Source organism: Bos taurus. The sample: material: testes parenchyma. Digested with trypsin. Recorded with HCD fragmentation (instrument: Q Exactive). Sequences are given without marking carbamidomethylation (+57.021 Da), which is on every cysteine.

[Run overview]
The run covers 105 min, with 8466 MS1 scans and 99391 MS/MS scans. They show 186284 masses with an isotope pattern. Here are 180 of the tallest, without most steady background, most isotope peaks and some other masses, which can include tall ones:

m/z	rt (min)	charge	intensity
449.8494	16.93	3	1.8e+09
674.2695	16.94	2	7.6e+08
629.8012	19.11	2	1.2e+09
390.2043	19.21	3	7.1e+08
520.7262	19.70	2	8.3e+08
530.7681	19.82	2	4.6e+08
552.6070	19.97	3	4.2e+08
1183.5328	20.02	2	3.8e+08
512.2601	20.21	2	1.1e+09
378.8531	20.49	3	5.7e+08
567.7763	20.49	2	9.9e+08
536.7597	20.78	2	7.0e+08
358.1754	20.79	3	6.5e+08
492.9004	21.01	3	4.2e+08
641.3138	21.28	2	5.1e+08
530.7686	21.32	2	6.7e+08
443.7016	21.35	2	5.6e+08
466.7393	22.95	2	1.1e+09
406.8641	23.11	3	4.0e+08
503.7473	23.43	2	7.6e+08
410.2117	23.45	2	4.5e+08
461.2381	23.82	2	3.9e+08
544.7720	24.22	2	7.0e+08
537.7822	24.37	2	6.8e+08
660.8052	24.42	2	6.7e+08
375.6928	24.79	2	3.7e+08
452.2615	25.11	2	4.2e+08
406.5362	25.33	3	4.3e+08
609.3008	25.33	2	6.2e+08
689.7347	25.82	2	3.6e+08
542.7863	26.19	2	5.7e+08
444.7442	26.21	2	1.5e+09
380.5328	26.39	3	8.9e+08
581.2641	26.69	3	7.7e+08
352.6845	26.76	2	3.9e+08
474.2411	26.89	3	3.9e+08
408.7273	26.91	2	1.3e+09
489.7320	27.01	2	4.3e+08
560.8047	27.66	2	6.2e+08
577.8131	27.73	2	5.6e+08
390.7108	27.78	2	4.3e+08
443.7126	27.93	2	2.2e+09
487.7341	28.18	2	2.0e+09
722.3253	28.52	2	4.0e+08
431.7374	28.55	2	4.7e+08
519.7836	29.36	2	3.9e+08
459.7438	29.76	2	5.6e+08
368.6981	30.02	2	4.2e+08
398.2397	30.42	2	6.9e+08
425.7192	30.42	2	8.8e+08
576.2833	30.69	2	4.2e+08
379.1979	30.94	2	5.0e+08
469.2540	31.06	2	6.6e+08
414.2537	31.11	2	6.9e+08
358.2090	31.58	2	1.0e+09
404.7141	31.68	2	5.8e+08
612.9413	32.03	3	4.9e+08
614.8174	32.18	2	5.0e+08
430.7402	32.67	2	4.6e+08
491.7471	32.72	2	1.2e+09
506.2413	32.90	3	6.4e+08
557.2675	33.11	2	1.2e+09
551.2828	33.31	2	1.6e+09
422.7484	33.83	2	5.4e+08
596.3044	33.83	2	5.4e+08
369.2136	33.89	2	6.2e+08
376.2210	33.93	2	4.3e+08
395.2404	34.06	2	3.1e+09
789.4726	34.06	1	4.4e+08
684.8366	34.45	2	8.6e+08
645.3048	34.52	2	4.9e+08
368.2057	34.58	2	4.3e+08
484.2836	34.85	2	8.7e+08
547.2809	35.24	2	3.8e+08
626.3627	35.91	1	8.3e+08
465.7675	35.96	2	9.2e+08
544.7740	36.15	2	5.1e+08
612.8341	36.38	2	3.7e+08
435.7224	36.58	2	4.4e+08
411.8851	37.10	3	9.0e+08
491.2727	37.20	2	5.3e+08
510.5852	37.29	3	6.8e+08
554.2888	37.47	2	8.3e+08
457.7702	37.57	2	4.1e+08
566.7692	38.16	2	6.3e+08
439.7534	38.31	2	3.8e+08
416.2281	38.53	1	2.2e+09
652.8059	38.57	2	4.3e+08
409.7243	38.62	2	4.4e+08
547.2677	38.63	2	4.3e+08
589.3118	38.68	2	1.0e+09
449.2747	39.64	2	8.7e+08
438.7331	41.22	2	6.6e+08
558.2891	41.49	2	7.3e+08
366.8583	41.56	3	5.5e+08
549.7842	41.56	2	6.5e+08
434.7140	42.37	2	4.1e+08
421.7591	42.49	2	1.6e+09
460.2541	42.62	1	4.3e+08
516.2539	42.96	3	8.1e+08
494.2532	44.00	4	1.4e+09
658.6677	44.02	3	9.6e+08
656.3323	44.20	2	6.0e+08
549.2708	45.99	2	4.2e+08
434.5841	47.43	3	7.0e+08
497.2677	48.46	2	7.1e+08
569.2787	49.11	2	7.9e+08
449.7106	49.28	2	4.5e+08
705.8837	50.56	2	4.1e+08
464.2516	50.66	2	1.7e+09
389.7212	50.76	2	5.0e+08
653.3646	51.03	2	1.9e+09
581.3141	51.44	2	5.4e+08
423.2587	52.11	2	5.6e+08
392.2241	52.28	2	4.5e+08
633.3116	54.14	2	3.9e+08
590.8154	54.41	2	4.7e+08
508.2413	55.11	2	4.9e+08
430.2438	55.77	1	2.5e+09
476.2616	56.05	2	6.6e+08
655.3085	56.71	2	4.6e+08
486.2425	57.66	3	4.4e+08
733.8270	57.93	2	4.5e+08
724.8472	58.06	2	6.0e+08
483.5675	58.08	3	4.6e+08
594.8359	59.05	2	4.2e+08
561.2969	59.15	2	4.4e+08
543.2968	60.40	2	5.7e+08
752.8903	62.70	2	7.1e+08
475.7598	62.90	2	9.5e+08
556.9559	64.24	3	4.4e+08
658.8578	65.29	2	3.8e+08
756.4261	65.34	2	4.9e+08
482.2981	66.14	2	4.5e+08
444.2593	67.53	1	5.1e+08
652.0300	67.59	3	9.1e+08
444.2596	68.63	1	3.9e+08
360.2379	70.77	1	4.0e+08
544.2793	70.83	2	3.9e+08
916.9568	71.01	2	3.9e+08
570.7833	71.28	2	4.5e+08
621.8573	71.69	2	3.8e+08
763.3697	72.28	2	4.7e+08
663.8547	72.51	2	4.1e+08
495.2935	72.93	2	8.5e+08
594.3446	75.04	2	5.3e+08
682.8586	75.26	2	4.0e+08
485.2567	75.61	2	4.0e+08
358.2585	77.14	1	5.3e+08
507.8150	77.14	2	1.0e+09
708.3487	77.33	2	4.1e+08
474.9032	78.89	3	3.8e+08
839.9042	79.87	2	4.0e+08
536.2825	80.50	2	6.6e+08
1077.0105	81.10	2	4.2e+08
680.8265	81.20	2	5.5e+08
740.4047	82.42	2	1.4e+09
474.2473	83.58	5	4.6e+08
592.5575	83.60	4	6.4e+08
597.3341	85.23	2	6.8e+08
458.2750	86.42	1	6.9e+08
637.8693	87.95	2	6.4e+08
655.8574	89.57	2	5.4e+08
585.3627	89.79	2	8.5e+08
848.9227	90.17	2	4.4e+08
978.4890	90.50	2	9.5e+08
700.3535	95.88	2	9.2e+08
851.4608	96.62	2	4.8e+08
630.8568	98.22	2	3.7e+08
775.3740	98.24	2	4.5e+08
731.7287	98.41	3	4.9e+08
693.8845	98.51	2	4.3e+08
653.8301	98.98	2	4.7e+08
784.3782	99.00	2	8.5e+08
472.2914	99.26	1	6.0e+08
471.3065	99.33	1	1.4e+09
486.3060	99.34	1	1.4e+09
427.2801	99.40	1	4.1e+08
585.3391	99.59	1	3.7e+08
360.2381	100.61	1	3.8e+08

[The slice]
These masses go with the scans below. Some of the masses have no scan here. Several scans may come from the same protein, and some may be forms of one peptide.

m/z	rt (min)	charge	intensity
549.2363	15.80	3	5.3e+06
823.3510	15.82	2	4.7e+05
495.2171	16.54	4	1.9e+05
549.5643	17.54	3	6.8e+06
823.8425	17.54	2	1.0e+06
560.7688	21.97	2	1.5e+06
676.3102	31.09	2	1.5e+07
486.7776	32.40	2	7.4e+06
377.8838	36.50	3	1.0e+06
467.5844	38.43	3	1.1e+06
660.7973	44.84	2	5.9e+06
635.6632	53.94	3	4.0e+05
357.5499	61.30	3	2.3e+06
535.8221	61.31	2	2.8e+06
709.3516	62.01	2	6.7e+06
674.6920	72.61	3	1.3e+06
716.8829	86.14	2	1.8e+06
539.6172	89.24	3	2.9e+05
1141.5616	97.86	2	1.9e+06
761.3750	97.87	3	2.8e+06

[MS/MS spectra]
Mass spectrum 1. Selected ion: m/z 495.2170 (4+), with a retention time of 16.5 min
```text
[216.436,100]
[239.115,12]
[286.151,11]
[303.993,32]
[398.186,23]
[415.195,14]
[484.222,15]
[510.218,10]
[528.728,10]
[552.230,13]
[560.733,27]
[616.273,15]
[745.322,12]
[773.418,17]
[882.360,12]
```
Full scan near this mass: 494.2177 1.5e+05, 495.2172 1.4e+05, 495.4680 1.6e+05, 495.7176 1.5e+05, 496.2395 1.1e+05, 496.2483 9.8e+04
Candidate sequences:
#1 REESNEITHSQDM[Oxidation]EEK (99%)
Assignments:
```text
[216.436,100] (none)
[239.115,12] (none)
[286.151,11] (b2)
[303.993,32] (none)
[398.186,23] (none)
[415.195,14] (b3)
[484.222,15] (b4-H2O)
[510.218,10] (y8++)
[528.728,10] (none)
[552.230,13] (y4)
[560.733,27] (y9++)
[616.273,15] (b5)
[745.322,12] (b6)
[773.418,17] (none)
[882.360,12] (y7)
```

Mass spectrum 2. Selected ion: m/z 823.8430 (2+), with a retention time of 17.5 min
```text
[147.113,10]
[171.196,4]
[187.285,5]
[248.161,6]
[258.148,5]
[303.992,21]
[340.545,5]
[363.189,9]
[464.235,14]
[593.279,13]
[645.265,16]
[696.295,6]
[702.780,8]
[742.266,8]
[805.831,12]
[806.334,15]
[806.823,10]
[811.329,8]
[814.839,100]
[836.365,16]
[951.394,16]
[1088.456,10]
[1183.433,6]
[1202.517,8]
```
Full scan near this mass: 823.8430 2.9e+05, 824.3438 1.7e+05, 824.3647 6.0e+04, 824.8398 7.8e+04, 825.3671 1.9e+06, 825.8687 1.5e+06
Candidate sequences:
#1 ELN[Deamidated]SNHDGADETSEK (90%)
#2 ELNSN[Deamidated]HDGADETSEK (5%)
These differ only in where the modification sits.
Assignments for the leading candidate:
```text
[147.113,10] (y1)
[171.196,4] (none)
[187.285,5] (none)
[248.161,6] (none)
[258.148,5] (y2-H2O)
[303.992,21] (none)
[340.545,5] (none)
[363.189,9] (y3)
[464.235,14] (y4)
[593.279,13] (y5)
[645.265,16] (y12++)
[696.295,6] (b6)
[702.780,8] (y13++)
[742.266,8] (none)
[805.831,12] (none)
[806.334,15] (none)
[806.823,10] (none)
[811.329,8] (b7)
[814.839,100] (p-H2O++)
[836.365,16] (y8)
[951.394,16] (y9)
[1088.456,10] (y10)
[1183.433,6] (none)
[1202.517,8] (none)
```

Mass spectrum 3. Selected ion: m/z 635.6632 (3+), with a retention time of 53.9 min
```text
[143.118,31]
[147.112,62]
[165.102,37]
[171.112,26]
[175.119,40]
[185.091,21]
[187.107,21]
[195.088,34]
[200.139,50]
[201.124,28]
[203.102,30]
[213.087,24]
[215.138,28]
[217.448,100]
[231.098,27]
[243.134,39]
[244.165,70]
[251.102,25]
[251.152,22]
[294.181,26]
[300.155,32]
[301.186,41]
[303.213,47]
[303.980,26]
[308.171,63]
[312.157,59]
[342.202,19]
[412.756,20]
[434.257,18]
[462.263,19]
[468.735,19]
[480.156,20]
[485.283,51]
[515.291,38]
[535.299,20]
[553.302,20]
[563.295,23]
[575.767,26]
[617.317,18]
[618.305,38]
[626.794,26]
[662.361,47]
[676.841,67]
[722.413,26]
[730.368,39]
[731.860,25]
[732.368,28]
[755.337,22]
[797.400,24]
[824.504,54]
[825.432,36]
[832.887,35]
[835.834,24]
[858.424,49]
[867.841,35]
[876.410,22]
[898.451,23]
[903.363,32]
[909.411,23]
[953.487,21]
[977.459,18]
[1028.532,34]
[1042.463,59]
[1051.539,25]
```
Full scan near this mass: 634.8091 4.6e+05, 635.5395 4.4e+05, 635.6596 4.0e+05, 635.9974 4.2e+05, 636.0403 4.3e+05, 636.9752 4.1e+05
Candidate sequences:
#1 DPVLQPDGDGSPVLPDKR (90%)
Assignments:
```text
[143.118,31] (none)
[147.112,62] (none)
[165.102,37] (none)
[171.112,26] (none)
[175.119,40] (y1)
[185.091,21] (a2)
[187.107,21] (none)
[195.088,34] (none)
[200.139,50] (none)
[201.124,28] (none)
[203.102,30] (none)
[213.087,24] (b2)
[215.138,28] (none)
[217.448,100] (none)
[231.098,27] (none)
[243.134,39] (none)
[244.165,70] (none)
[251.102,25] (none)
[251.152,22] (none)
[294.181,26] (none)
[300.155,32] (none)
[301.186,41] (none)
[303.213,47] (y2)
[303.980,26] (none)
[308.171,63] (none)
[312.157,59] (b3)
[342.202,19] (none)
[412.756,20] (y7++)
[434.257,18] (none)
[462.263,19] (none)
[468.735,19] (none)
[480.156,20] (none)
[485.283,51] (none)
[515.291,38] (y4)
[535.299,20] (none)
[553.302,20] (b5)
[563.295,23] (none)
[575.767,26] (none)
[617.317,18] (none)
[618.305,38] (none)
[626.794,26] (none)
[662.361,47] (none)
[676.841,67] (y13++)
[722.413,26] (none)
[730.368,39] (none)
[731.860,25] (y14-H2O++)
[732.368,28] (y14-NH3++)
[755.337,22] (none)
[797.400,24] (y15++)
[824.504,54] (y7)
[825.432,36] (none)
[832.887,35] (none)
[835.834,24] (none)
[858.424,49] (none)
[867.841,35] (none)
[876.410,22] (none)
[898.451,23] (none)
[903.363,32] (none)
[909.411,23] (none)
[953.487,21] (none)
[977.459,18] (none)
[1028.532,34] (none)
[1042.463,59] (none)
[1051.539,25] (none)
```
Probable second peptide in the scan: FQSSHHPSDM[Oxidation]TSLDQYVERMK (4+), giving 147.112 -> y1; 434.257 -> y3; 563.295 -> y4; 662.361 -> y5; 825.432 -> y6; 953.487 -> y7

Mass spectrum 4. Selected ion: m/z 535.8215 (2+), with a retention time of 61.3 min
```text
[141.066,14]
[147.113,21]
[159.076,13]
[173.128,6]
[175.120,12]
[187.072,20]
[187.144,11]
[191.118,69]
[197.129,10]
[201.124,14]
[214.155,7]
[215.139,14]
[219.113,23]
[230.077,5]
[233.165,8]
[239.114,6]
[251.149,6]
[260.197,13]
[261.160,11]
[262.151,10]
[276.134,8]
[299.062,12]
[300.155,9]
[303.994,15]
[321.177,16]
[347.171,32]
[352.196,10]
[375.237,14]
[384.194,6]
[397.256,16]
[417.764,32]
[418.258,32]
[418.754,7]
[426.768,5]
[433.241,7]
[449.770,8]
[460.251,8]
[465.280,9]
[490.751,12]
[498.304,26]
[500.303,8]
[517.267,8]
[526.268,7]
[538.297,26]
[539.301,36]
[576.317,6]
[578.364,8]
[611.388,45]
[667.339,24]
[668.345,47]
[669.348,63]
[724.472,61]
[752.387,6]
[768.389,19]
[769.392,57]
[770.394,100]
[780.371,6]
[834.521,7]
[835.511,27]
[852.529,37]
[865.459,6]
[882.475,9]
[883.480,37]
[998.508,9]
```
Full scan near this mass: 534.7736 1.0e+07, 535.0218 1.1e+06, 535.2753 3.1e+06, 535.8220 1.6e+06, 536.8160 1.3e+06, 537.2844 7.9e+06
Candidate sequences:
#1 AFQIITHLK (99%)
Assignments:
```text
[141.066,14] (none)
[147.113,21] (y1)
[159.076,13] (none)
[173.128,6] (none)
[175.120,12] (none)
[187.072,20] (none)
[187.144,11] (none)
[191.118,69] (a2)
[197.129,10] (none)
[201.124,14] (none)
[214.155,7] (none)
[215.139,14] (none)
[219.113,23] (b2)
[230.077,5] (none)
[233.165,8] (none)
[239.114,6] (none)
[251.149,6] (none)
[260.197,13] (y2)
[261.160,11] (none)
[262.151,10] (none)
[276.134,8] (none)
[299.062,12] (none)
[300.155,9] (none)
[303.994,15] (none)
[321.177,16] (none)
[347.171,32] (b3)
[352.196,10] (internal ITH)
[375.237,14] (none)
[384.194,6] (none)
[397.256,16] (y3)
[417.764,32] (y7-H2O++)
[418.258,32] (y7-NH3++)
[418.754,7] (none)
[426.768,5] (y7++)
[433.241,7] (none)
[449.770,8] (none)
[460.251,8] (b4)
[465.280,9] (internal IITH)
[490.751,12] (none)
[498.304,26] (y4)
[500.303,8] (y8++)
[517.267,8] (none)
[526.268,7] (none)
[538.297,26] (none)
[539.301,36] (none)
[576.317,6] (none)
[578.364,8] (none)
[611.388,45] (y5)
[667.339,24] (none)
[668.345,47] (none)
[669.348,63] (none)
[724.472,61] (y6)
[752.387,6] (none)
[768.389,19] (none)
[769.392,57] (none)
[770.394,100] (none)
[780.371,6] (none)
[834.521,7] (y7-H2O)
[835.511,27] (y7-NH3)
[852.529,37] (y7)
[865.459,6] (none)
[882.475,9] (none)
[883.480,37] (none)
[998.508,9] (none)
```
Probable second peptide in the scan: ADLTEYLSR (2+), giving 175.120 -> y1; 187.072 -> b2; 262.151 -> y2; 300.155 -> b3; 375.237 -> y3; 538.297 -> y4; 667.339 -> y5; 768.389 -> y6

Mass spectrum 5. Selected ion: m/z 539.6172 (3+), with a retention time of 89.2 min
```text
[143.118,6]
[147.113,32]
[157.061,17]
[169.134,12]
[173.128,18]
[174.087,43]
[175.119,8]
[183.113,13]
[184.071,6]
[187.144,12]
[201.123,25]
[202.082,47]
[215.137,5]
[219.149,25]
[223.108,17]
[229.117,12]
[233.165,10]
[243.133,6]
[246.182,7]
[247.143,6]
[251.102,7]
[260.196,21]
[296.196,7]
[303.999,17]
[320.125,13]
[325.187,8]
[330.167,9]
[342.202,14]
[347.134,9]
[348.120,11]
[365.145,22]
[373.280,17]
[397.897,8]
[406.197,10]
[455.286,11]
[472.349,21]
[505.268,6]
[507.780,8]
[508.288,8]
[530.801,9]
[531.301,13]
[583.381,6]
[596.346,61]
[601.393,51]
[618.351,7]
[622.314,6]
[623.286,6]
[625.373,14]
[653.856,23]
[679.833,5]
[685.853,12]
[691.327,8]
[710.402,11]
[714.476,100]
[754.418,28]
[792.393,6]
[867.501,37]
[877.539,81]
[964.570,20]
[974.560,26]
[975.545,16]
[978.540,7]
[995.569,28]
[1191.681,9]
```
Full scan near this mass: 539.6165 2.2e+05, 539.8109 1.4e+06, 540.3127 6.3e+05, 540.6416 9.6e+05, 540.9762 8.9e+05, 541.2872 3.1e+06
Candidate sequences:
#1 VFGAM[Oxidation]EVLEHLEVK (75%)
Assignments:
```text
[143.118,6] (none)
[147.113,32] (y1)
[157.061,17] (none)
[169.134,12] (none)
[173.128,18] (none)
[174.087,43] (none)
[175.119,8] (none)
[183.113,13] (none)
[184.071,6] (none)
[187.144,12] (none)
[201.123,25] (none)
[202.082,47] (none)
[215.137,5] (none)
[219.149,25] (a2)
[223.108,17] (none)
[229.117,12] (none)
[233.165,10] (none)
[243.133,6] (none)
[246.182,7] (y2)
[247.143,6] (b2)
[251.102,7] (none)
[260.196,21] (none)
[296.196,7] (none)
[303.999,17] (none)
[320.125,13] (none)
[325.187,8] (none)
[330.167,9] (none)
[342.202,14] (none)
[347.134,9] (none)
[348.120,11] (none)
[365.145,22] (none)
[373.280,17] (none)
[397.897,8] (none)
[406.197,10] (none)
[455.286,11] (none)
[472.349,21] (none)
[505.268,6] (none)
[507.780,8] (none)
[508.288,8] (none)
[530.801,9] (none)
[531.301,13] (none)
[583.381,6] (none)
[596.346,61] (none)
[601.393,51] (none)
[618.351,7] (none)
[622.314,6] (none)
[623.286,6] (none)
[625.373,14] (y5)
[653.856,23] (y12-CH4SO++)
[679.833,5] (none)
[685.853,12] (y12++)
[691.327,8] (none)
[710.402,11] (none)
[714.476,100] (none)
[754.418,28] (y6)
[792.393,6] (none)
[867.501,37] (y7)
[877.539,81] (none)
[964.570,20] (none)
[974.560,26] (none)
[975.545,16] (none)
[978.540,7] (none)
[995.569,28] (none)
[1191.681,9] (none)
```
Probable second peptide in the scan: NSYLEVLLK (2+), giving 202.082 -> b2; 260.196 -> y2; 365.145 -> b3; 373.280 -> y3; 472.349 -> y4; 601.393 -> y5; 714.476 -> y6; 877.539 -> y7; 964.570 -> y8

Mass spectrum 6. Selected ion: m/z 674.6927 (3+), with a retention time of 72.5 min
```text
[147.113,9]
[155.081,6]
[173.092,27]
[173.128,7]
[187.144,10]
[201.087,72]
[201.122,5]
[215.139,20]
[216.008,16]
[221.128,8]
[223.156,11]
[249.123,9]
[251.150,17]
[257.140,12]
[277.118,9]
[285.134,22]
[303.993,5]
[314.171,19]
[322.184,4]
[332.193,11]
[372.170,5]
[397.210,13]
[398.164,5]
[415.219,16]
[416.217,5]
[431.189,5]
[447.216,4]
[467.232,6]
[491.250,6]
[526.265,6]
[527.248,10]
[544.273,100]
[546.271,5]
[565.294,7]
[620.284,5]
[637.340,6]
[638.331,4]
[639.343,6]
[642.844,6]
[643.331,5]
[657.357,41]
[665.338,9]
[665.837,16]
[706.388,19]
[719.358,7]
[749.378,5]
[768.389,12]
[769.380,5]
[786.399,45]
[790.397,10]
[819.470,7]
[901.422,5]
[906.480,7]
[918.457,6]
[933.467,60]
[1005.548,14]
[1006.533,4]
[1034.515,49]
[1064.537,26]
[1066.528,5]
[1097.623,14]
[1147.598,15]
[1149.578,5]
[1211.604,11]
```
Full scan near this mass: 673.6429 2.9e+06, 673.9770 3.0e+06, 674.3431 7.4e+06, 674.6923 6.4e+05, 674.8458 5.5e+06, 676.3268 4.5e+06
Candidate sequences:
#1 GLAVGHGAVSGVVQAVDAETGK (90%)
Assignments:
```text
[147.113,9] (y1)
[155.081,6] (none)
[173.092,27] (none)
[173.128,7] (none)
[187.144,10] (none)
[201.087,72] (none)
[201.122,5] (none)
[215.139,20] (none)
[216.008,16] (none)
[221.128,8] (none)
[223.156,11] (none)
[249.123,9] (none)
[251.150,17] (none)
[257.140,12] (none)
[277.118,9] (none)
[285.134,22] (none)
[303.993,5] (none)
[314.171,19] (none)
[322.184,4] (none)
[332.193,11] (none)
[372.170,5] (none)
[397.210,13] (none)
[398.164,5] (none)
[415.219,16] (none)
[416.217,5] (y4-H2O)
[431.189,5] (none)
[447.216,4] (none)
[467.232,6] (none)
[491.250,6] (none)
[526.265,6] (none)
[527.248,10] (none)
[544.273,100] (none)
[546.271,5] (none)
[565.294,7] (none)
[620.284,5] (y6)
[637.340,6] (none)
[638.331,4] (none)
[639.343,6] (none)
[642.844,6] (none)
[643.331,5] (none)
[657.357,41] (none)
[665.338,9] (none)
[665.837,16] (none)
[706.388,19] (none)
[719.358,7] (y7)
[749.378,5] (none)
[768.389,12] (none)
[769.380,5] (none)
[786.399,45] (none)
[790.397,10] (y8)
[819.470,7] (none)
[901.422,5] (y9-NH3)
[906.480,7] (b11)
[918.457,6] (y9)
[933.467,60] (none)
[1005.548,14] (b12)
[1006.533,4] (none)
[1034.515,49] (none)
[1064.537,26] (none)
[1066.528,5] (none)
[1097.623,14] (none)
[1147.598,15] (none)
[1149.578,5] (none)
[1211.604,11] (none)
```

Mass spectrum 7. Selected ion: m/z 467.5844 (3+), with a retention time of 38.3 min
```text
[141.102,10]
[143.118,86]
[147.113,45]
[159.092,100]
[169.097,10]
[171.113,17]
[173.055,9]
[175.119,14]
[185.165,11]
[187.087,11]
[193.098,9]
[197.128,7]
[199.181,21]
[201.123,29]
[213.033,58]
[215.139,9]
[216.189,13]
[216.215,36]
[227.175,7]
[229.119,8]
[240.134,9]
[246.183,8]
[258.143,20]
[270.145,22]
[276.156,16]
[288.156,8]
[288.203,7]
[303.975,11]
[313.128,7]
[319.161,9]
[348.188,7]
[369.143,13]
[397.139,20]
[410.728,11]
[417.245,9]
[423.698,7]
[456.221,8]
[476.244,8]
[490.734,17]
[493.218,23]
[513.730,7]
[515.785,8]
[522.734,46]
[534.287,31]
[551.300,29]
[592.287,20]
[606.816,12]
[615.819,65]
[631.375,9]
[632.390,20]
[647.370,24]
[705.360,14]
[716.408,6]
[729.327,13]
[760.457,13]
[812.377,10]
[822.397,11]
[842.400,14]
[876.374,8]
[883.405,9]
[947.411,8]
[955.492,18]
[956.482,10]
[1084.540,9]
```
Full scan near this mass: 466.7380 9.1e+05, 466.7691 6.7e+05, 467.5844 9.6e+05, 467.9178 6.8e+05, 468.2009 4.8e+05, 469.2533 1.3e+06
Candidate sequences:
#1 GLEADRQELIEK (99%)
Assignments:
```text
[141.102,10] (none)
[143.118,86] (a2)
[147.113,45] (y1)
[159.092,100] (none)
[169.097,10] (none)
[171.113,17] (b2)
[173.055,9] (none)
[175.119,14] (none)
[185.165,11] (none)
[187.087,11] (none)
[193.098,9] (none)
[197.128,7] (none)
[199.181,21] (none)
[201.123,29] (none)
[213.033,58] (none)
[215.139,9] (none)
[216.189,13] (none)
[216.215,36] (none)
[227.175,7] (none)
[229.119,8] (none)
[240.134,9] (none)
[246.183,8] (none)
[258.143,20] (y2-H2O)
[270.145,22] (none)
[276.156,16] (y2)
[288.156,8] (none)
[288.203,7] (none)
[303.975,11] (none)
[313.128,7] (none)
[319.161,9] (none)
[348.188,7] (none)
[369.143,13] (none)
[397.139,20] (none)
[410.728,11] (none)
[417.245,9] (none)
[423.698,7] (none)
[456.221,8] (none)
[476.244,8] (none)
[490.734,17] (none)
[493.218,23] (none)
[513.730,7] (none)
[515.785,8] (y8++)
[522.734,46] (none)
[534.287,31] (none)
[551.300,29] (y9++)
[592.287,20] (none)
[606.816,12] (y10-H2O++)
[615.819,65] (y10++)
[631.375,9] (none)
[632.390,20] (none)
[647.370,24] (none)
[705.360,14] (none)
[716.408,6] (none)
[729.327,13] (none)
[760.457,13] (none)
[812.377,10] (none)
[822.397,11] (none)
[842.400,14] (none)
[876.374,8] (none)
[883.405,9] (none)
[947.411,8] (none)
[955.492,18] (none)
[956.482,10] (none)
[1084.540,9] (none)
```
Probable second peptide in the scan: DGWPAM[Oxidation]CIHGDK (3+), giving 173.055 -> b2; 319.161 -> y3; 456.221 -> y4; 876.374 -> y7; 947.411 -> y8

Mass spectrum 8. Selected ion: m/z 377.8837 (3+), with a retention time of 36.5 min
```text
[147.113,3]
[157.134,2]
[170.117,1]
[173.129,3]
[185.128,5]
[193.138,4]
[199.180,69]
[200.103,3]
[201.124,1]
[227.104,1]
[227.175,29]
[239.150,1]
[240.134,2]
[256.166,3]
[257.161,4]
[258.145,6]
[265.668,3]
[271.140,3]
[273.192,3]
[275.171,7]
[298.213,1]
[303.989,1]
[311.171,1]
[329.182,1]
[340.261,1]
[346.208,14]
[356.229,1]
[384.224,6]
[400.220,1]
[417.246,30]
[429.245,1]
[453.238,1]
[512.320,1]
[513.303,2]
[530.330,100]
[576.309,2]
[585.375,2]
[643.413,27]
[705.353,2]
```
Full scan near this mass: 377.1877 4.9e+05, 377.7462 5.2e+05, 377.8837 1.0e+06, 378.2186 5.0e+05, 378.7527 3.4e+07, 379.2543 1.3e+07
Candidate sequences:
#1 EAKAKSLEQK (75%)
Assignments:
```text
[147.113,3] (y1)
[157.134,2] (none)
[170.117,1] (none)
[173.129,3] (none)
[185.128,5] (none)
[193.138,4] (none)
[199.180,69] (none)
[200.103,3] (none)
[201.124,1] (none)
[227.104,1] (none)
[227.175,29] (none)
[239.150,1] (none)
[240.134,2] (none)
[256.166,3] (none)
[257.161,4] (y2-H2O)
[258.145,6] (y2-NH3)
[265.668,3] (none)
[271.140,3] (none)
[273.192,3] (none)
[275.171,7] (y2)
[298.213,1] (none)
[303.989,1] (none)
[311.171,1] (b3-H2O)
[329.182,1] (b3)
[340.261,1] (none)
[346.208,14] (none)
[356.229,1] (none)
[384.224,6] (none)
[400.220,1] (b4)
[417.246,30] (none)
[429.245,1] (none)
[453.238,1] (none)
[512.320,1] (none)
[513.303,2] (none)
[530.330,100] (none)
[576.309,2] (none)
[585.375,2] (none)
[643.413,27] (none)
[705.353,2] (none)
```

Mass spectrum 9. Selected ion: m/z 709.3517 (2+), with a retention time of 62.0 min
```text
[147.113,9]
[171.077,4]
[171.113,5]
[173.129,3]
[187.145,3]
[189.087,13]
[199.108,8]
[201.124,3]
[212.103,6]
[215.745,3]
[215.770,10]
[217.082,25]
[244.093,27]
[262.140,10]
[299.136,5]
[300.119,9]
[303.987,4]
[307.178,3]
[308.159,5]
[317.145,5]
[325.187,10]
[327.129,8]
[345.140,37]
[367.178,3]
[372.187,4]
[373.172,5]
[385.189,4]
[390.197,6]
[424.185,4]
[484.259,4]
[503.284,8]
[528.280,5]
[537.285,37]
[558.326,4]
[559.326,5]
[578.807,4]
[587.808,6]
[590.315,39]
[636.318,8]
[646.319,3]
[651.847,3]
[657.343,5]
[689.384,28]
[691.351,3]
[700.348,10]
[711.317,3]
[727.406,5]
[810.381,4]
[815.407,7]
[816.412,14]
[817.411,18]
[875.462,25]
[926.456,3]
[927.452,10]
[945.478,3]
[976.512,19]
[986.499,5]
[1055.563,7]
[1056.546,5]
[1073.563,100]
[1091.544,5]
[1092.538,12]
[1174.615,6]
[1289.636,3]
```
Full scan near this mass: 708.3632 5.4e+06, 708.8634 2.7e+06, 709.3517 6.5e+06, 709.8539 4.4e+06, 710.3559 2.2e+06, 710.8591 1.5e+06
Candidate sequences:
#1 [Acetyl]-NSTPRDAPAPGHR (55%)
#2 [Acetyl]-NSTPDRAPAPGHR (15%)
Two adjacent residues could be the other way round.
Assignments for the leading candidate:
```text
[147.113,9] (none)
[171.077,4] (internal ST-H2O)
[171.113,5] (internal TP-CO)
[173.129,3] (none)
[187.145,3] (none)
[189.087,13] (internal ST)
[199.108,8] (internal TP)
[201.124,3] (none)
[212.103,6] (none)
[215.745,3] (none)
[215.770,10] (none)
[217.082,25] (none)
[244.093,27] (b2)
[262.140,10] (none)
[299.136,5] (none)
[300.119,9] (none)
[303.987,4] (none)
[307.178,3] (none)
[308.159,5] (none)
[317.145,5] (a3)
[325.187,10] (none)
[327.129,8] (b3-H2O)
[345.140,37] (b3)
[367.178,3] (none)
[372.187,4] (none)
[373.172,5] (none)
[385.189,4] (none)
[390.197,6] (none)
[424.185,4] (b4-H2O)
[484.259,4] (none)
[503.284,8] (none)
[528.280,5] (y10-H2O++)
[537.285,37] (y5)
[558.326,4] (none)
[559.326,5] (none)
[578.807,4] (y11-H2O++)
[587.808,6] (y11++)
[590.315,39] (none)
[636.318,8] (none)
[646.319,3] (none)
[651.847,3] (none)
[657.343,5] (none)
[689.384,28] (none)
[691.351,3] (none)
[700.348,10] (p-H2O++)
[711.317,3] (none)
[727.406,5] (none)
[810.381,4] (none)
[815.407,7] (none)
[816.412,14] (none)
[817.411,18] (none)
[875.462,25] (none)
[926.456,3] (none)
[927.452,10] (none)
[945.478,3] (none)
[976.512,19] (y9)
[986.499,5] (none)
[1055.563,7] (y10-H2O)
[1056.546,5] (y10-NH3)
[1073.563,100] (y10)
[1091.544,5] (none)
[1092.538,12] (none)
[1174.615,6] (y11)
[1289.636,3] (none)
```

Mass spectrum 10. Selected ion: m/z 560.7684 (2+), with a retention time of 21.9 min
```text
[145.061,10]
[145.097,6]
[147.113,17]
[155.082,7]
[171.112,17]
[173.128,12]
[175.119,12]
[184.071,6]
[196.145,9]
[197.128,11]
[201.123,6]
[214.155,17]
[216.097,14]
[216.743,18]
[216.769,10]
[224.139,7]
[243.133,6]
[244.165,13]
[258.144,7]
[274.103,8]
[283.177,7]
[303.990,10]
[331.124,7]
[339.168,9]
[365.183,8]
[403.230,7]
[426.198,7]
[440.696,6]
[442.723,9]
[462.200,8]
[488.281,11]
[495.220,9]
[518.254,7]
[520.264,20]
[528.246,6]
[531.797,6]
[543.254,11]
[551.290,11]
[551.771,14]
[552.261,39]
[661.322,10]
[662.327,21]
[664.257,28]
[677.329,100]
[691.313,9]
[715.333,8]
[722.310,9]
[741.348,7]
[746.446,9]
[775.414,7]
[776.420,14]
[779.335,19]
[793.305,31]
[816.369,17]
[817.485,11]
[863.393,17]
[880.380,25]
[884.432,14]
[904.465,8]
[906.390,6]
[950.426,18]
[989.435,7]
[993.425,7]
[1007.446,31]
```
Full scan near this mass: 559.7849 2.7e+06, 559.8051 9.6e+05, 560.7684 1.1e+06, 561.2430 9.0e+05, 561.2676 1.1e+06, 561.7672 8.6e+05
Candidate sequences:
#1 LGSGEPSCSVK (99%)
Assignments:
```text
[145.061,10] (none)
[145.097,6] (none)
[147.113,17] (y1)
[155.082,7] (none)
[171.112,17] (b2)
[173.128,12] (none)
[175.119,12] (none)
[184.071,6] (none)
[196.145,9] (none)
[197.128,11] (none)
[201.123,6] (none)
[214.155,17] (none)
[216.097,14] (none)
[216.743,18] (none)
[216.769,10] (none)
[224.139,7] (none)
[243.133,6] (none)
[244.165,13] (none)
[258.144,7] (b3)
[274.103,8] (internal SGE)
[283.177,7] (none)
[303.990,10] (none)
[331.124,7] (internal GSGE)
[339.168,9] (y6++)
[365.183,8] (none)
[403.230,7] (none)
[426.198,7] (b5-H2O)
[440.696,6] (none)
[442.723,9] (none)
[462.200,8] (none)
[488.281,11] (none)
[495.220,9] (y10-H2O++)
[518.254,7] (none)
[520.264,20] (none)
[528.246,6] (none)
[531.797,6] (none)
[543.254,11] (none)
[551.290,11] (none)
[551.771,14] (none)
[552.261,39] (p-NH3++)
[661.322,10] (none)
[662.327,21] (none)
[664.257,28] (none)
[677.329,100] (y6)
[691.313,9] (none)
[715.333,8] (none)
[722.310,9] (none)
[741.348,7] (none)
[746.446,9] (none)
[775.414,7] (none)
[776.420,14] (none)
[779.335,19] (none)
[793.305,31] (none)
[816.369,17] (none)
[817.485,11] (none)
[863.393,17] (y8)
[880.380,25] (none)
[884.432,14] (none)
[904.465,8] (none)
[906.390,6] (none)
[950.426,18] (y9)
[989.435,7] (y10-H2O)
[993.425,7] (none)
[1007.446,31] (y10)
```

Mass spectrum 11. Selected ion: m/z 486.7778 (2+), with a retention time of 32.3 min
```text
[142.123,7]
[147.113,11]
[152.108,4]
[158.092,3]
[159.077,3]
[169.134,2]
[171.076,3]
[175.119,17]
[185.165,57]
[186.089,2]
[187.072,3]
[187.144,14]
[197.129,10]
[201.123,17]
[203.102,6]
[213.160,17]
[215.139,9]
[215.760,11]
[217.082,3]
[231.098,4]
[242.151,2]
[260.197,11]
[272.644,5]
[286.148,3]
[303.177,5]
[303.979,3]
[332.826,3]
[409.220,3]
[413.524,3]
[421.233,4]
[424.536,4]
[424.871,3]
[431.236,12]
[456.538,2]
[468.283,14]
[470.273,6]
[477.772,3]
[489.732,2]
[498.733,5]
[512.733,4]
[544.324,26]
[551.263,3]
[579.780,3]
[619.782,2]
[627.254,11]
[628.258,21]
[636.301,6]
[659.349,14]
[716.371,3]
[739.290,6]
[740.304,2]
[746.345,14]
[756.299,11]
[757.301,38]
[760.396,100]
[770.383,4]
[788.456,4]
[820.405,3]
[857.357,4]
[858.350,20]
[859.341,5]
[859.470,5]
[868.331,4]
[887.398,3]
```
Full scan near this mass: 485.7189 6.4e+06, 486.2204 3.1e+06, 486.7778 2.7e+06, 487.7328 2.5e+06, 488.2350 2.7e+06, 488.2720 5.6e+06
Candidate sequences:
#1 LVTDLQQR (99%)
Assignments:
```text
[142.123,7] (none)
[147.113,11] (none)
[152.108,4] (none)
[158.092,3] (y1-NH3)
[159.077,3] (none)
[169.134,2] (none)
[171.076,3] (none)
[175.119,17] (y1)
[185.165,57] (a2)
[186.089,2] (none)
[187.072,3] (none)
[187.144,14] (none)
[197.129,10] (none)
[201.123,17] (internal VT)
[203.102,6] (none)
[213.160,17] (b2)
[215.139,9] (none)
[215.760,11] (none)
[217.082,3] (internal TD)
[231.098,4] (none)
[242.151,2] (internal LQ)
[260.197,11] (none)
[272.644,5] (none)
[286.148,3] (y2-NH3)
[303.177,5] (y2)
[303.979,3] (none)
[332.826,3] (none)
[409.220,3] (none)
[413.524,3] (none)
[421.233,4] (y7-H2O++)
[424.536,4] (none)
[424.871,3] (none)
[431.236,12] (y3)
[456.538,2] (none)
[468.283,14] (none)
[470.273,6] (none)
[477.772,3] (p-H2O++)
[489.732,2] (none)
[498.733,5] (none)
[512.733,4] (none)
[544.324,26] (y4)
[551.263,3] (none)
[579.780,3] (none)
[619.782,2] (none)
[627.254,11] (none)
[628.258,21] (none)
[636.301,6] (none)
[659.349,14] (y5)
[716.371,3] (none)
[739.290,6] (none)
[740.304,2] (none)
[746.345,14] (none)
[756.299,11] (none)
[757.301,38] (none)
[760.396,100] (y6)
[770.383,4] (none)
[788.456,4] (none)
[820.405,3] (none)
[857.357,4] (none)
[858.350,20] (none)
[859.341,5] (none)
[859.470,5] (y7)
[868.331,4] (none)
[887.398,3] (none)
```

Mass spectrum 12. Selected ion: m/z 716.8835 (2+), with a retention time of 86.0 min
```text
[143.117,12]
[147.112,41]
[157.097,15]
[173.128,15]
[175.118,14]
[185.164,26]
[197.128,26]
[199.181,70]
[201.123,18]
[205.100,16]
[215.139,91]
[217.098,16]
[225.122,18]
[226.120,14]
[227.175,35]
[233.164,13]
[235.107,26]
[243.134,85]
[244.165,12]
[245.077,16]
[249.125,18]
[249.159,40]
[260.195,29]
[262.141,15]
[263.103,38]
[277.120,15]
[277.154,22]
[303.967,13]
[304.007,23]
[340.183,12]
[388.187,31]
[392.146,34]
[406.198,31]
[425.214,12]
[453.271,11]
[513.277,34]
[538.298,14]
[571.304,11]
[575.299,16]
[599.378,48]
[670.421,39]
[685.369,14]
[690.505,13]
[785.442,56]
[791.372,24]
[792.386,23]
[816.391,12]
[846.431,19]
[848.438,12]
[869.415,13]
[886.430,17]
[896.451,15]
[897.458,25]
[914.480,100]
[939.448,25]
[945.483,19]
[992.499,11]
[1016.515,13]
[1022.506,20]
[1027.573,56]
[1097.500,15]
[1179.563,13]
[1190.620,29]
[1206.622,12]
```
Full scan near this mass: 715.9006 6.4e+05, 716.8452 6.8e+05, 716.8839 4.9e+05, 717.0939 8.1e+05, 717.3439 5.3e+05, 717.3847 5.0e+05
Candidate sequences:
#1 ELYLEDAPLELK (99%)
Assignments:
```text
[143.117,12] (none)
[147.112,41] (y1)
[157.097,15] (none)
[173.128,15] (none)
[175.118,14] (none)
[185.164,26] (none)
[197.128,26] (none)
[199.181,70] (none)
[201.123,18] (none)
[205.100,16] (none)
[215.139,91] (a2)
[217.098,16] (none)
[225.122,18] (b2-H2O)
[226.120,14] (none)
[227.175,35] (none)
[233.164,13] (none)
[235.107,26] (none)
[243.134,85] (b2)
[244.165,12] (none)
[245.077,16] (internal ED)
[249.125,18] (none)
[249.159,40] (internal LY-CO)
[260.195,29] (y2)
[262.141,15] (none)
[263.103,38] (none)
[277.120,15] (none)
[277.154,22] (internal LY)
[303.967,13] (none)
[304.007,23] (none)
[340.183,12] (none)
[388.187,31] (b3-H2O)
[392.146,34] (none)
[406.198,31] (b3)
[425.214,12] (none)
[453.271,11] (internal PLEL)
[513.277,34] (none)
[538.298,14] (none)
[571.304,11] (none)
[575.299,16] (none)
[599.378,48] (y5)
[670.421,39] (y6)
[685.369,14] (none)
[690.505,13] (none)
[785.442,56] (y7)
[791.372,24] (none)
[792.386,23] (none)
[816.391,12] (b7-H2O)
[846.431,19] (none)
[848.438,12] (none)
[869.415,13] (none)
[886.430,17] (none)
[896.451,15] (none)
[897.458,25] (y8-NH3)
[914.480,100] (y8)
[939.448,25] (none)
[945.483,19] (none)
[992.499,11] (none)
[1016.515,13] (none)
[1022.506,20] (none)
[1027.573,56] (y9)
[1097.500,15] (none)
[1179.563,13] (none)
[1190.620,29] (y10)
[1206.622,12] (none)
```

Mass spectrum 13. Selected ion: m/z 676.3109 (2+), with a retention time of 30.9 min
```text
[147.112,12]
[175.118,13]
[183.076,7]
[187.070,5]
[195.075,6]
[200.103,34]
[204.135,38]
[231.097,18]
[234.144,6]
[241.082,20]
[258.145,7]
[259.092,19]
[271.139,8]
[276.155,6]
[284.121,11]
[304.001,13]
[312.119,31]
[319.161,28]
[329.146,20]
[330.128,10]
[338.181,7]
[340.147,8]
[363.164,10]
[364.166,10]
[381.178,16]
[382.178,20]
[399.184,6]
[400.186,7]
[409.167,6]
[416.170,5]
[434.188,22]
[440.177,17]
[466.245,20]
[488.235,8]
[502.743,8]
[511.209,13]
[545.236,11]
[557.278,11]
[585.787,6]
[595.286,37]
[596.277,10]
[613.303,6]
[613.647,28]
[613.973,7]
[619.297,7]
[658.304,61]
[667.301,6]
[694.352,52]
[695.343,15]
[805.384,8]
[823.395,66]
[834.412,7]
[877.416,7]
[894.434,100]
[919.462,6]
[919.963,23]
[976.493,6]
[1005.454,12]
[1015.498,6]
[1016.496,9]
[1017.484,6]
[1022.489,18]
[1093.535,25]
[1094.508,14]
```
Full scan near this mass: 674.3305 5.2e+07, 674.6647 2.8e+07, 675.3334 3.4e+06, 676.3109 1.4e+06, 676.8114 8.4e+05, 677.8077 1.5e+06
Candidate sequences:
#1 EEAQAEVEQYR (99%)
Assignments:
```text
[147.112,12] (none)
[175.118,13] (y1)
[183.076,7] (none)
[187.070,5] (none)
[195.075,6] (none)
[200.103,34] (internal AQ)
[204.135,38] (none)
[231.097,18] (a2)
[234.144,6] (none)
[241.082,20] (b2-H2O)
[258.145,7] (none)
[259.092,19] (b2)
[271.139,8] (internal AQA)
[276.155,6] (none)
[284.121,11] (none)
[304.001,13] (none)
[312.119,31] (b3-H2O)
[319.161,28] (none)
[329.146,20] (internal EAQ)
[330.128,10] (b3)
[338.181,7] (y2)
[340.147,8] (none)
[363.164,10] (none)
[364.166,10] (none)
[381.178,16] (none)
[382.178,20] (none)
[399.184,6] (none)
[400.186,7] (internal EAQA)
[409.167,6] (none)
[416.170,5] (none)
[434.188,22] (none)
[440.177,17] (b4-H2O)
[466.245,20] (y3)
[488.235,8] (none)
[502.743,8] (y8-H2O++)
[511.209,13] (b5-H2O)
[545.236,11] (none)
[557.278,11] (none)
[585.787,6] (none)
[595.286,37] (y4)
[596.277,10] (none)
[613.303,6] (none)
[613.647,28] (none)
[613.973,7] (none)
[619.297,7] (none)
[658.304,61] (none)
[667.301,6] (p-H2O++)
[694.352,52] (y5)
[695.343,15] (none)
[805.384,8] (y6-H2O)
[823.395,66] (y6)
[834.412,7] (none)
[877.416,7] (y7-NH3)
[894.434,100] (y7)
[919.462,6] (none)
[919.963,23] (none)
[976.493,6] (none)
[1005.454,12] (y8-NH3)
[1015.498,6] (none)
[1016.496,9] (none)
[1017.484,6] (none)
[1022.489,18] (y8)
[1093.535,25] (y9)
[1094.508,14] (none)
```

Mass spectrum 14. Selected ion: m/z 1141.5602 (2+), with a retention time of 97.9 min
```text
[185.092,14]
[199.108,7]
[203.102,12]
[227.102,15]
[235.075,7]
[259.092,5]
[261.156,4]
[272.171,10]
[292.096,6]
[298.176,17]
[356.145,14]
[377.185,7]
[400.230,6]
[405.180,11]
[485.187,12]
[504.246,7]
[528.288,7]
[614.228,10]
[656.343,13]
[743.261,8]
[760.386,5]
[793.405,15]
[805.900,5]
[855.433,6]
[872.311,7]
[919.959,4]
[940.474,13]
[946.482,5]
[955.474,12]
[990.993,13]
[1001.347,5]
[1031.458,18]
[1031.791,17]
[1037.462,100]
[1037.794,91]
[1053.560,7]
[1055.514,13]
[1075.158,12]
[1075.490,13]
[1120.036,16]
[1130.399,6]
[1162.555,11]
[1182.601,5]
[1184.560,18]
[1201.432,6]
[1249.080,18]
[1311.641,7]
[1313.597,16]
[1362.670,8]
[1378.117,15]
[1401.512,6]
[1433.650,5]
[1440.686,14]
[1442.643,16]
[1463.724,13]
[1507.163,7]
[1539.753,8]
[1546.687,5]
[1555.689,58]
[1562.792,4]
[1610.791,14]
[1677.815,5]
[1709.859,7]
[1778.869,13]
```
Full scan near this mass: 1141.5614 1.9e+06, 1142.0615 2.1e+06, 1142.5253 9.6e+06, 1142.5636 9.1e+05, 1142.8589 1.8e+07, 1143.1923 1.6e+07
Candidate sequences:
#1 M[Oxidation]SGLVTDVTSLTDSVQELENK (90%)
Assignments:
```text
[185.092,14] (none)
[199.108,7] (none)
[203.102,12] (none)
[227.102,15] (none)
[235.075,7] (b2)
[259.092,5] (none)
[261.156,4] (y2)
[272.171,10] (none)
[292.096,6] (b3)
[298.176,17] (none)
[356.145,14] (none)
[377.185,7] (a4)
[400.230,6] (none)
[405.180,11] (b4)
[485.187,12] (none)
[504.246,7] (b5)
[528.288,7] (none)
[614.228,10] (none)
[656.343,13] (none)
[743.261,8] (none)
[760.386,5] (y6)
[793.405,15] (none)
[805.900,5] (none)
[855.433,6] (none)
[872.311,7] (none)
[919.959,4] (none)
[940.474,13] (none)
[946.482,5] (y8)
[955.474,12] (none)
[990.993,13] (none)
[1001.347,5] (none)
[1031.458,18] (none)
[1031.791,17] (none)
[1037.462,100] (none)
[1037.794,91] (none)
[1053.560,7] (none)
[1055.514,13] (none)
[1075.158,12] (none)
[1075.490,13] (none)
[1120.036,16] (none)
[1130.399,6] (none)
[1162.555,11] (y10)
[1182.601,5] (none)
[1184.560,18] (none)
[1201.432,6] (none)
[1249.080,18] (none)
[1311.641,7] (none)
[1313.597,16] (none)
[1362.670,8] (y12)
[1378.117,15] (none)
[1401.512,6] (none)
[1433.650,5] (none)
[1440.686,14] (none)
[1442.643,16] (none)
[1463.724,13] (y13)
[1507.163,7] (none)
[1539.753,8] (none)
[1546.687,5] (none)
[1555.689,58] (none)
[1562.792,4] (y14)
[1610.791,14] (none)
[1677.815,5] (y15)
[1709.859,7] (none)
[1778.869,13] (y16)
```
Probable second peptide in the scan: TTIPEEEEEEEEAAEVAVEEELFHQQGAPR (3+), giving 203.102 -> b2; 272.171 -> y2; 400.230 -> y4; 528.288 -> y5; 656.343 -> y6; 793.405 -> y7; 940.474 -> y8; 1053.560 -> y9; 1182.601 -> y10; 1311.641 -> y11; 1440.686 -> y12; 1539.753 -> y13; 1610.791 -> y14; 1709.859 -> y15

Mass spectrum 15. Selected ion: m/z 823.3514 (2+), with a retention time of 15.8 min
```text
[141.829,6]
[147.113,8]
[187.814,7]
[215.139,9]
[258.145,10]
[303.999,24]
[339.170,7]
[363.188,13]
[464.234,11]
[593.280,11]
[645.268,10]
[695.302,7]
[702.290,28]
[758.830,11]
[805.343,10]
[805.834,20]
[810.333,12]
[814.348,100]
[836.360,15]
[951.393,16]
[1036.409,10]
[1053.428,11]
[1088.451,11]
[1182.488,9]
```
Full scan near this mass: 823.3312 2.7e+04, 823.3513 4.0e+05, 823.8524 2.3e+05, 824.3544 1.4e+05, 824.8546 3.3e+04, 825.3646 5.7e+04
Compared with scan 2, the neutral mass is about 0.98 Da lighter. Shared peaks include scan 2's y1, y3, y4, y5, y8, y9, y10 and y12++. Shifted by that mass, divided by the ion's charge: that scan's b7 to 810.333, y13++ to 702.290.
Candidate sequences:
#1 ELNSNHDGADETSEK (99%)
Assignments:
```text
[141.829,6] (none)
[147.113,8] (y1)
[187.814,7] (none)
[215.139,9] (a2)
[258.145,10] (y2-H2O)
[303.999,24] (none)
[339.170,7] (b3-H2O)
[363.188,13] (y3)
[464.234,11] (y4)
[593.280,11] (y5)
[645.268,10] (y12++)
[695.302,7] (none)
[702.290,28] (y13++)
[758.830,11] (y14++)
[805.343,10] (none)
[805.834,20] (none)
[810.333,12] (b7)
[814.348,100] (p-H2O++)
[836.360,15] (y8)
[951.393,16] (y9)
[1036.409,10] (b10-NH3)
[1053.428,11] (b10)
[1088.451,11] (y10)
[1182.488,9] (none)
```

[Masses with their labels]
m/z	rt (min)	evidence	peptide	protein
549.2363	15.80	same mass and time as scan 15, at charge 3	ELNSNHDGADETSEK	SET
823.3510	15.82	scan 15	ELNSNHDGADETSEK	SET
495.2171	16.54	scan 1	REESNEITHSQDM[Oxidation]EEK	ATE1
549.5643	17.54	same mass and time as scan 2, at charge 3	ELN[Deamidated]SNHDGADETSEK (site uncertain)	SET
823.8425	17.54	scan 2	ELN[Deamidated]SNHDGADETSEK (site uncertain)	SET
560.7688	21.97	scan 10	LGSGEPSCSVK	ATE1
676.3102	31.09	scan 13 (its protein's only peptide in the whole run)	EEAQAEVEQYR	ATP6V1G1 (rests on one peptide)
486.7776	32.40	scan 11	LVTDLQQR	IKBIP
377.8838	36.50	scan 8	EAKAKSLEQK (uncertain)	-
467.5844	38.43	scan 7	GLEADRQELIEK	CYB5D2
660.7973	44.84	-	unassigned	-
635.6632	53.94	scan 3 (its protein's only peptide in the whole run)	DPVLQPDGDGSPVLPDKR	ARL6IP6 (rests on one peptide)
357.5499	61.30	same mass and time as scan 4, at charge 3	AFQIITHLK	IKBIP
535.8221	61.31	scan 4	AFQIITHLK	IKBIP
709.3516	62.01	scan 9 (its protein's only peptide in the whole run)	[Acetyl]-NSTPRDAPAPGHR (uncertain)	RP1L1, if the peptide is right (rests on one peptide)
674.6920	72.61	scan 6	GLAVGHGAVSGVVQAVDAETGK	NUP210
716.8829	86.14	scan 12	ELYLEDAPLELK	NUP210
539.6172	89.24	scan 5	VFGAM[Oxidation]EVLEHLEVK (uncertain)	NUP210, if the peptide is right
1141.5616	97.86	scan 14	M[Oxidation]SGLVTDVTSLTDSVQELENK	IKBIP
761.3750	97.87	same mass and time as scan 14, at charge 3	M[Oxidation]SGLVTDVTSLTDSVQELENK	IKBIP

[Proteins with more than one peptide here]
- Scans 1 and 10: 2 peptides of Arginyl-tRNA--protein transferase 1 (ATE1, A0AAA9SIF0). These scans cover residues 161-187 of its 561 residues.
- Scans 4, 11 and 14: 3 peptides of Inhibitor of nuclear factor kappa-B kinase-interacting protein (IKBIP, A2VE53). These scans cover residues 111-119, 181-201 and 307-314 of its 349 residues.
- Scans 6 and 12: 2 peptides of Nucleoporin 210 (NUP210, F1MPW7). These scans cover residues 129-140 and 1132-1153 of its 1889 residues. Scan 5 may belong here too.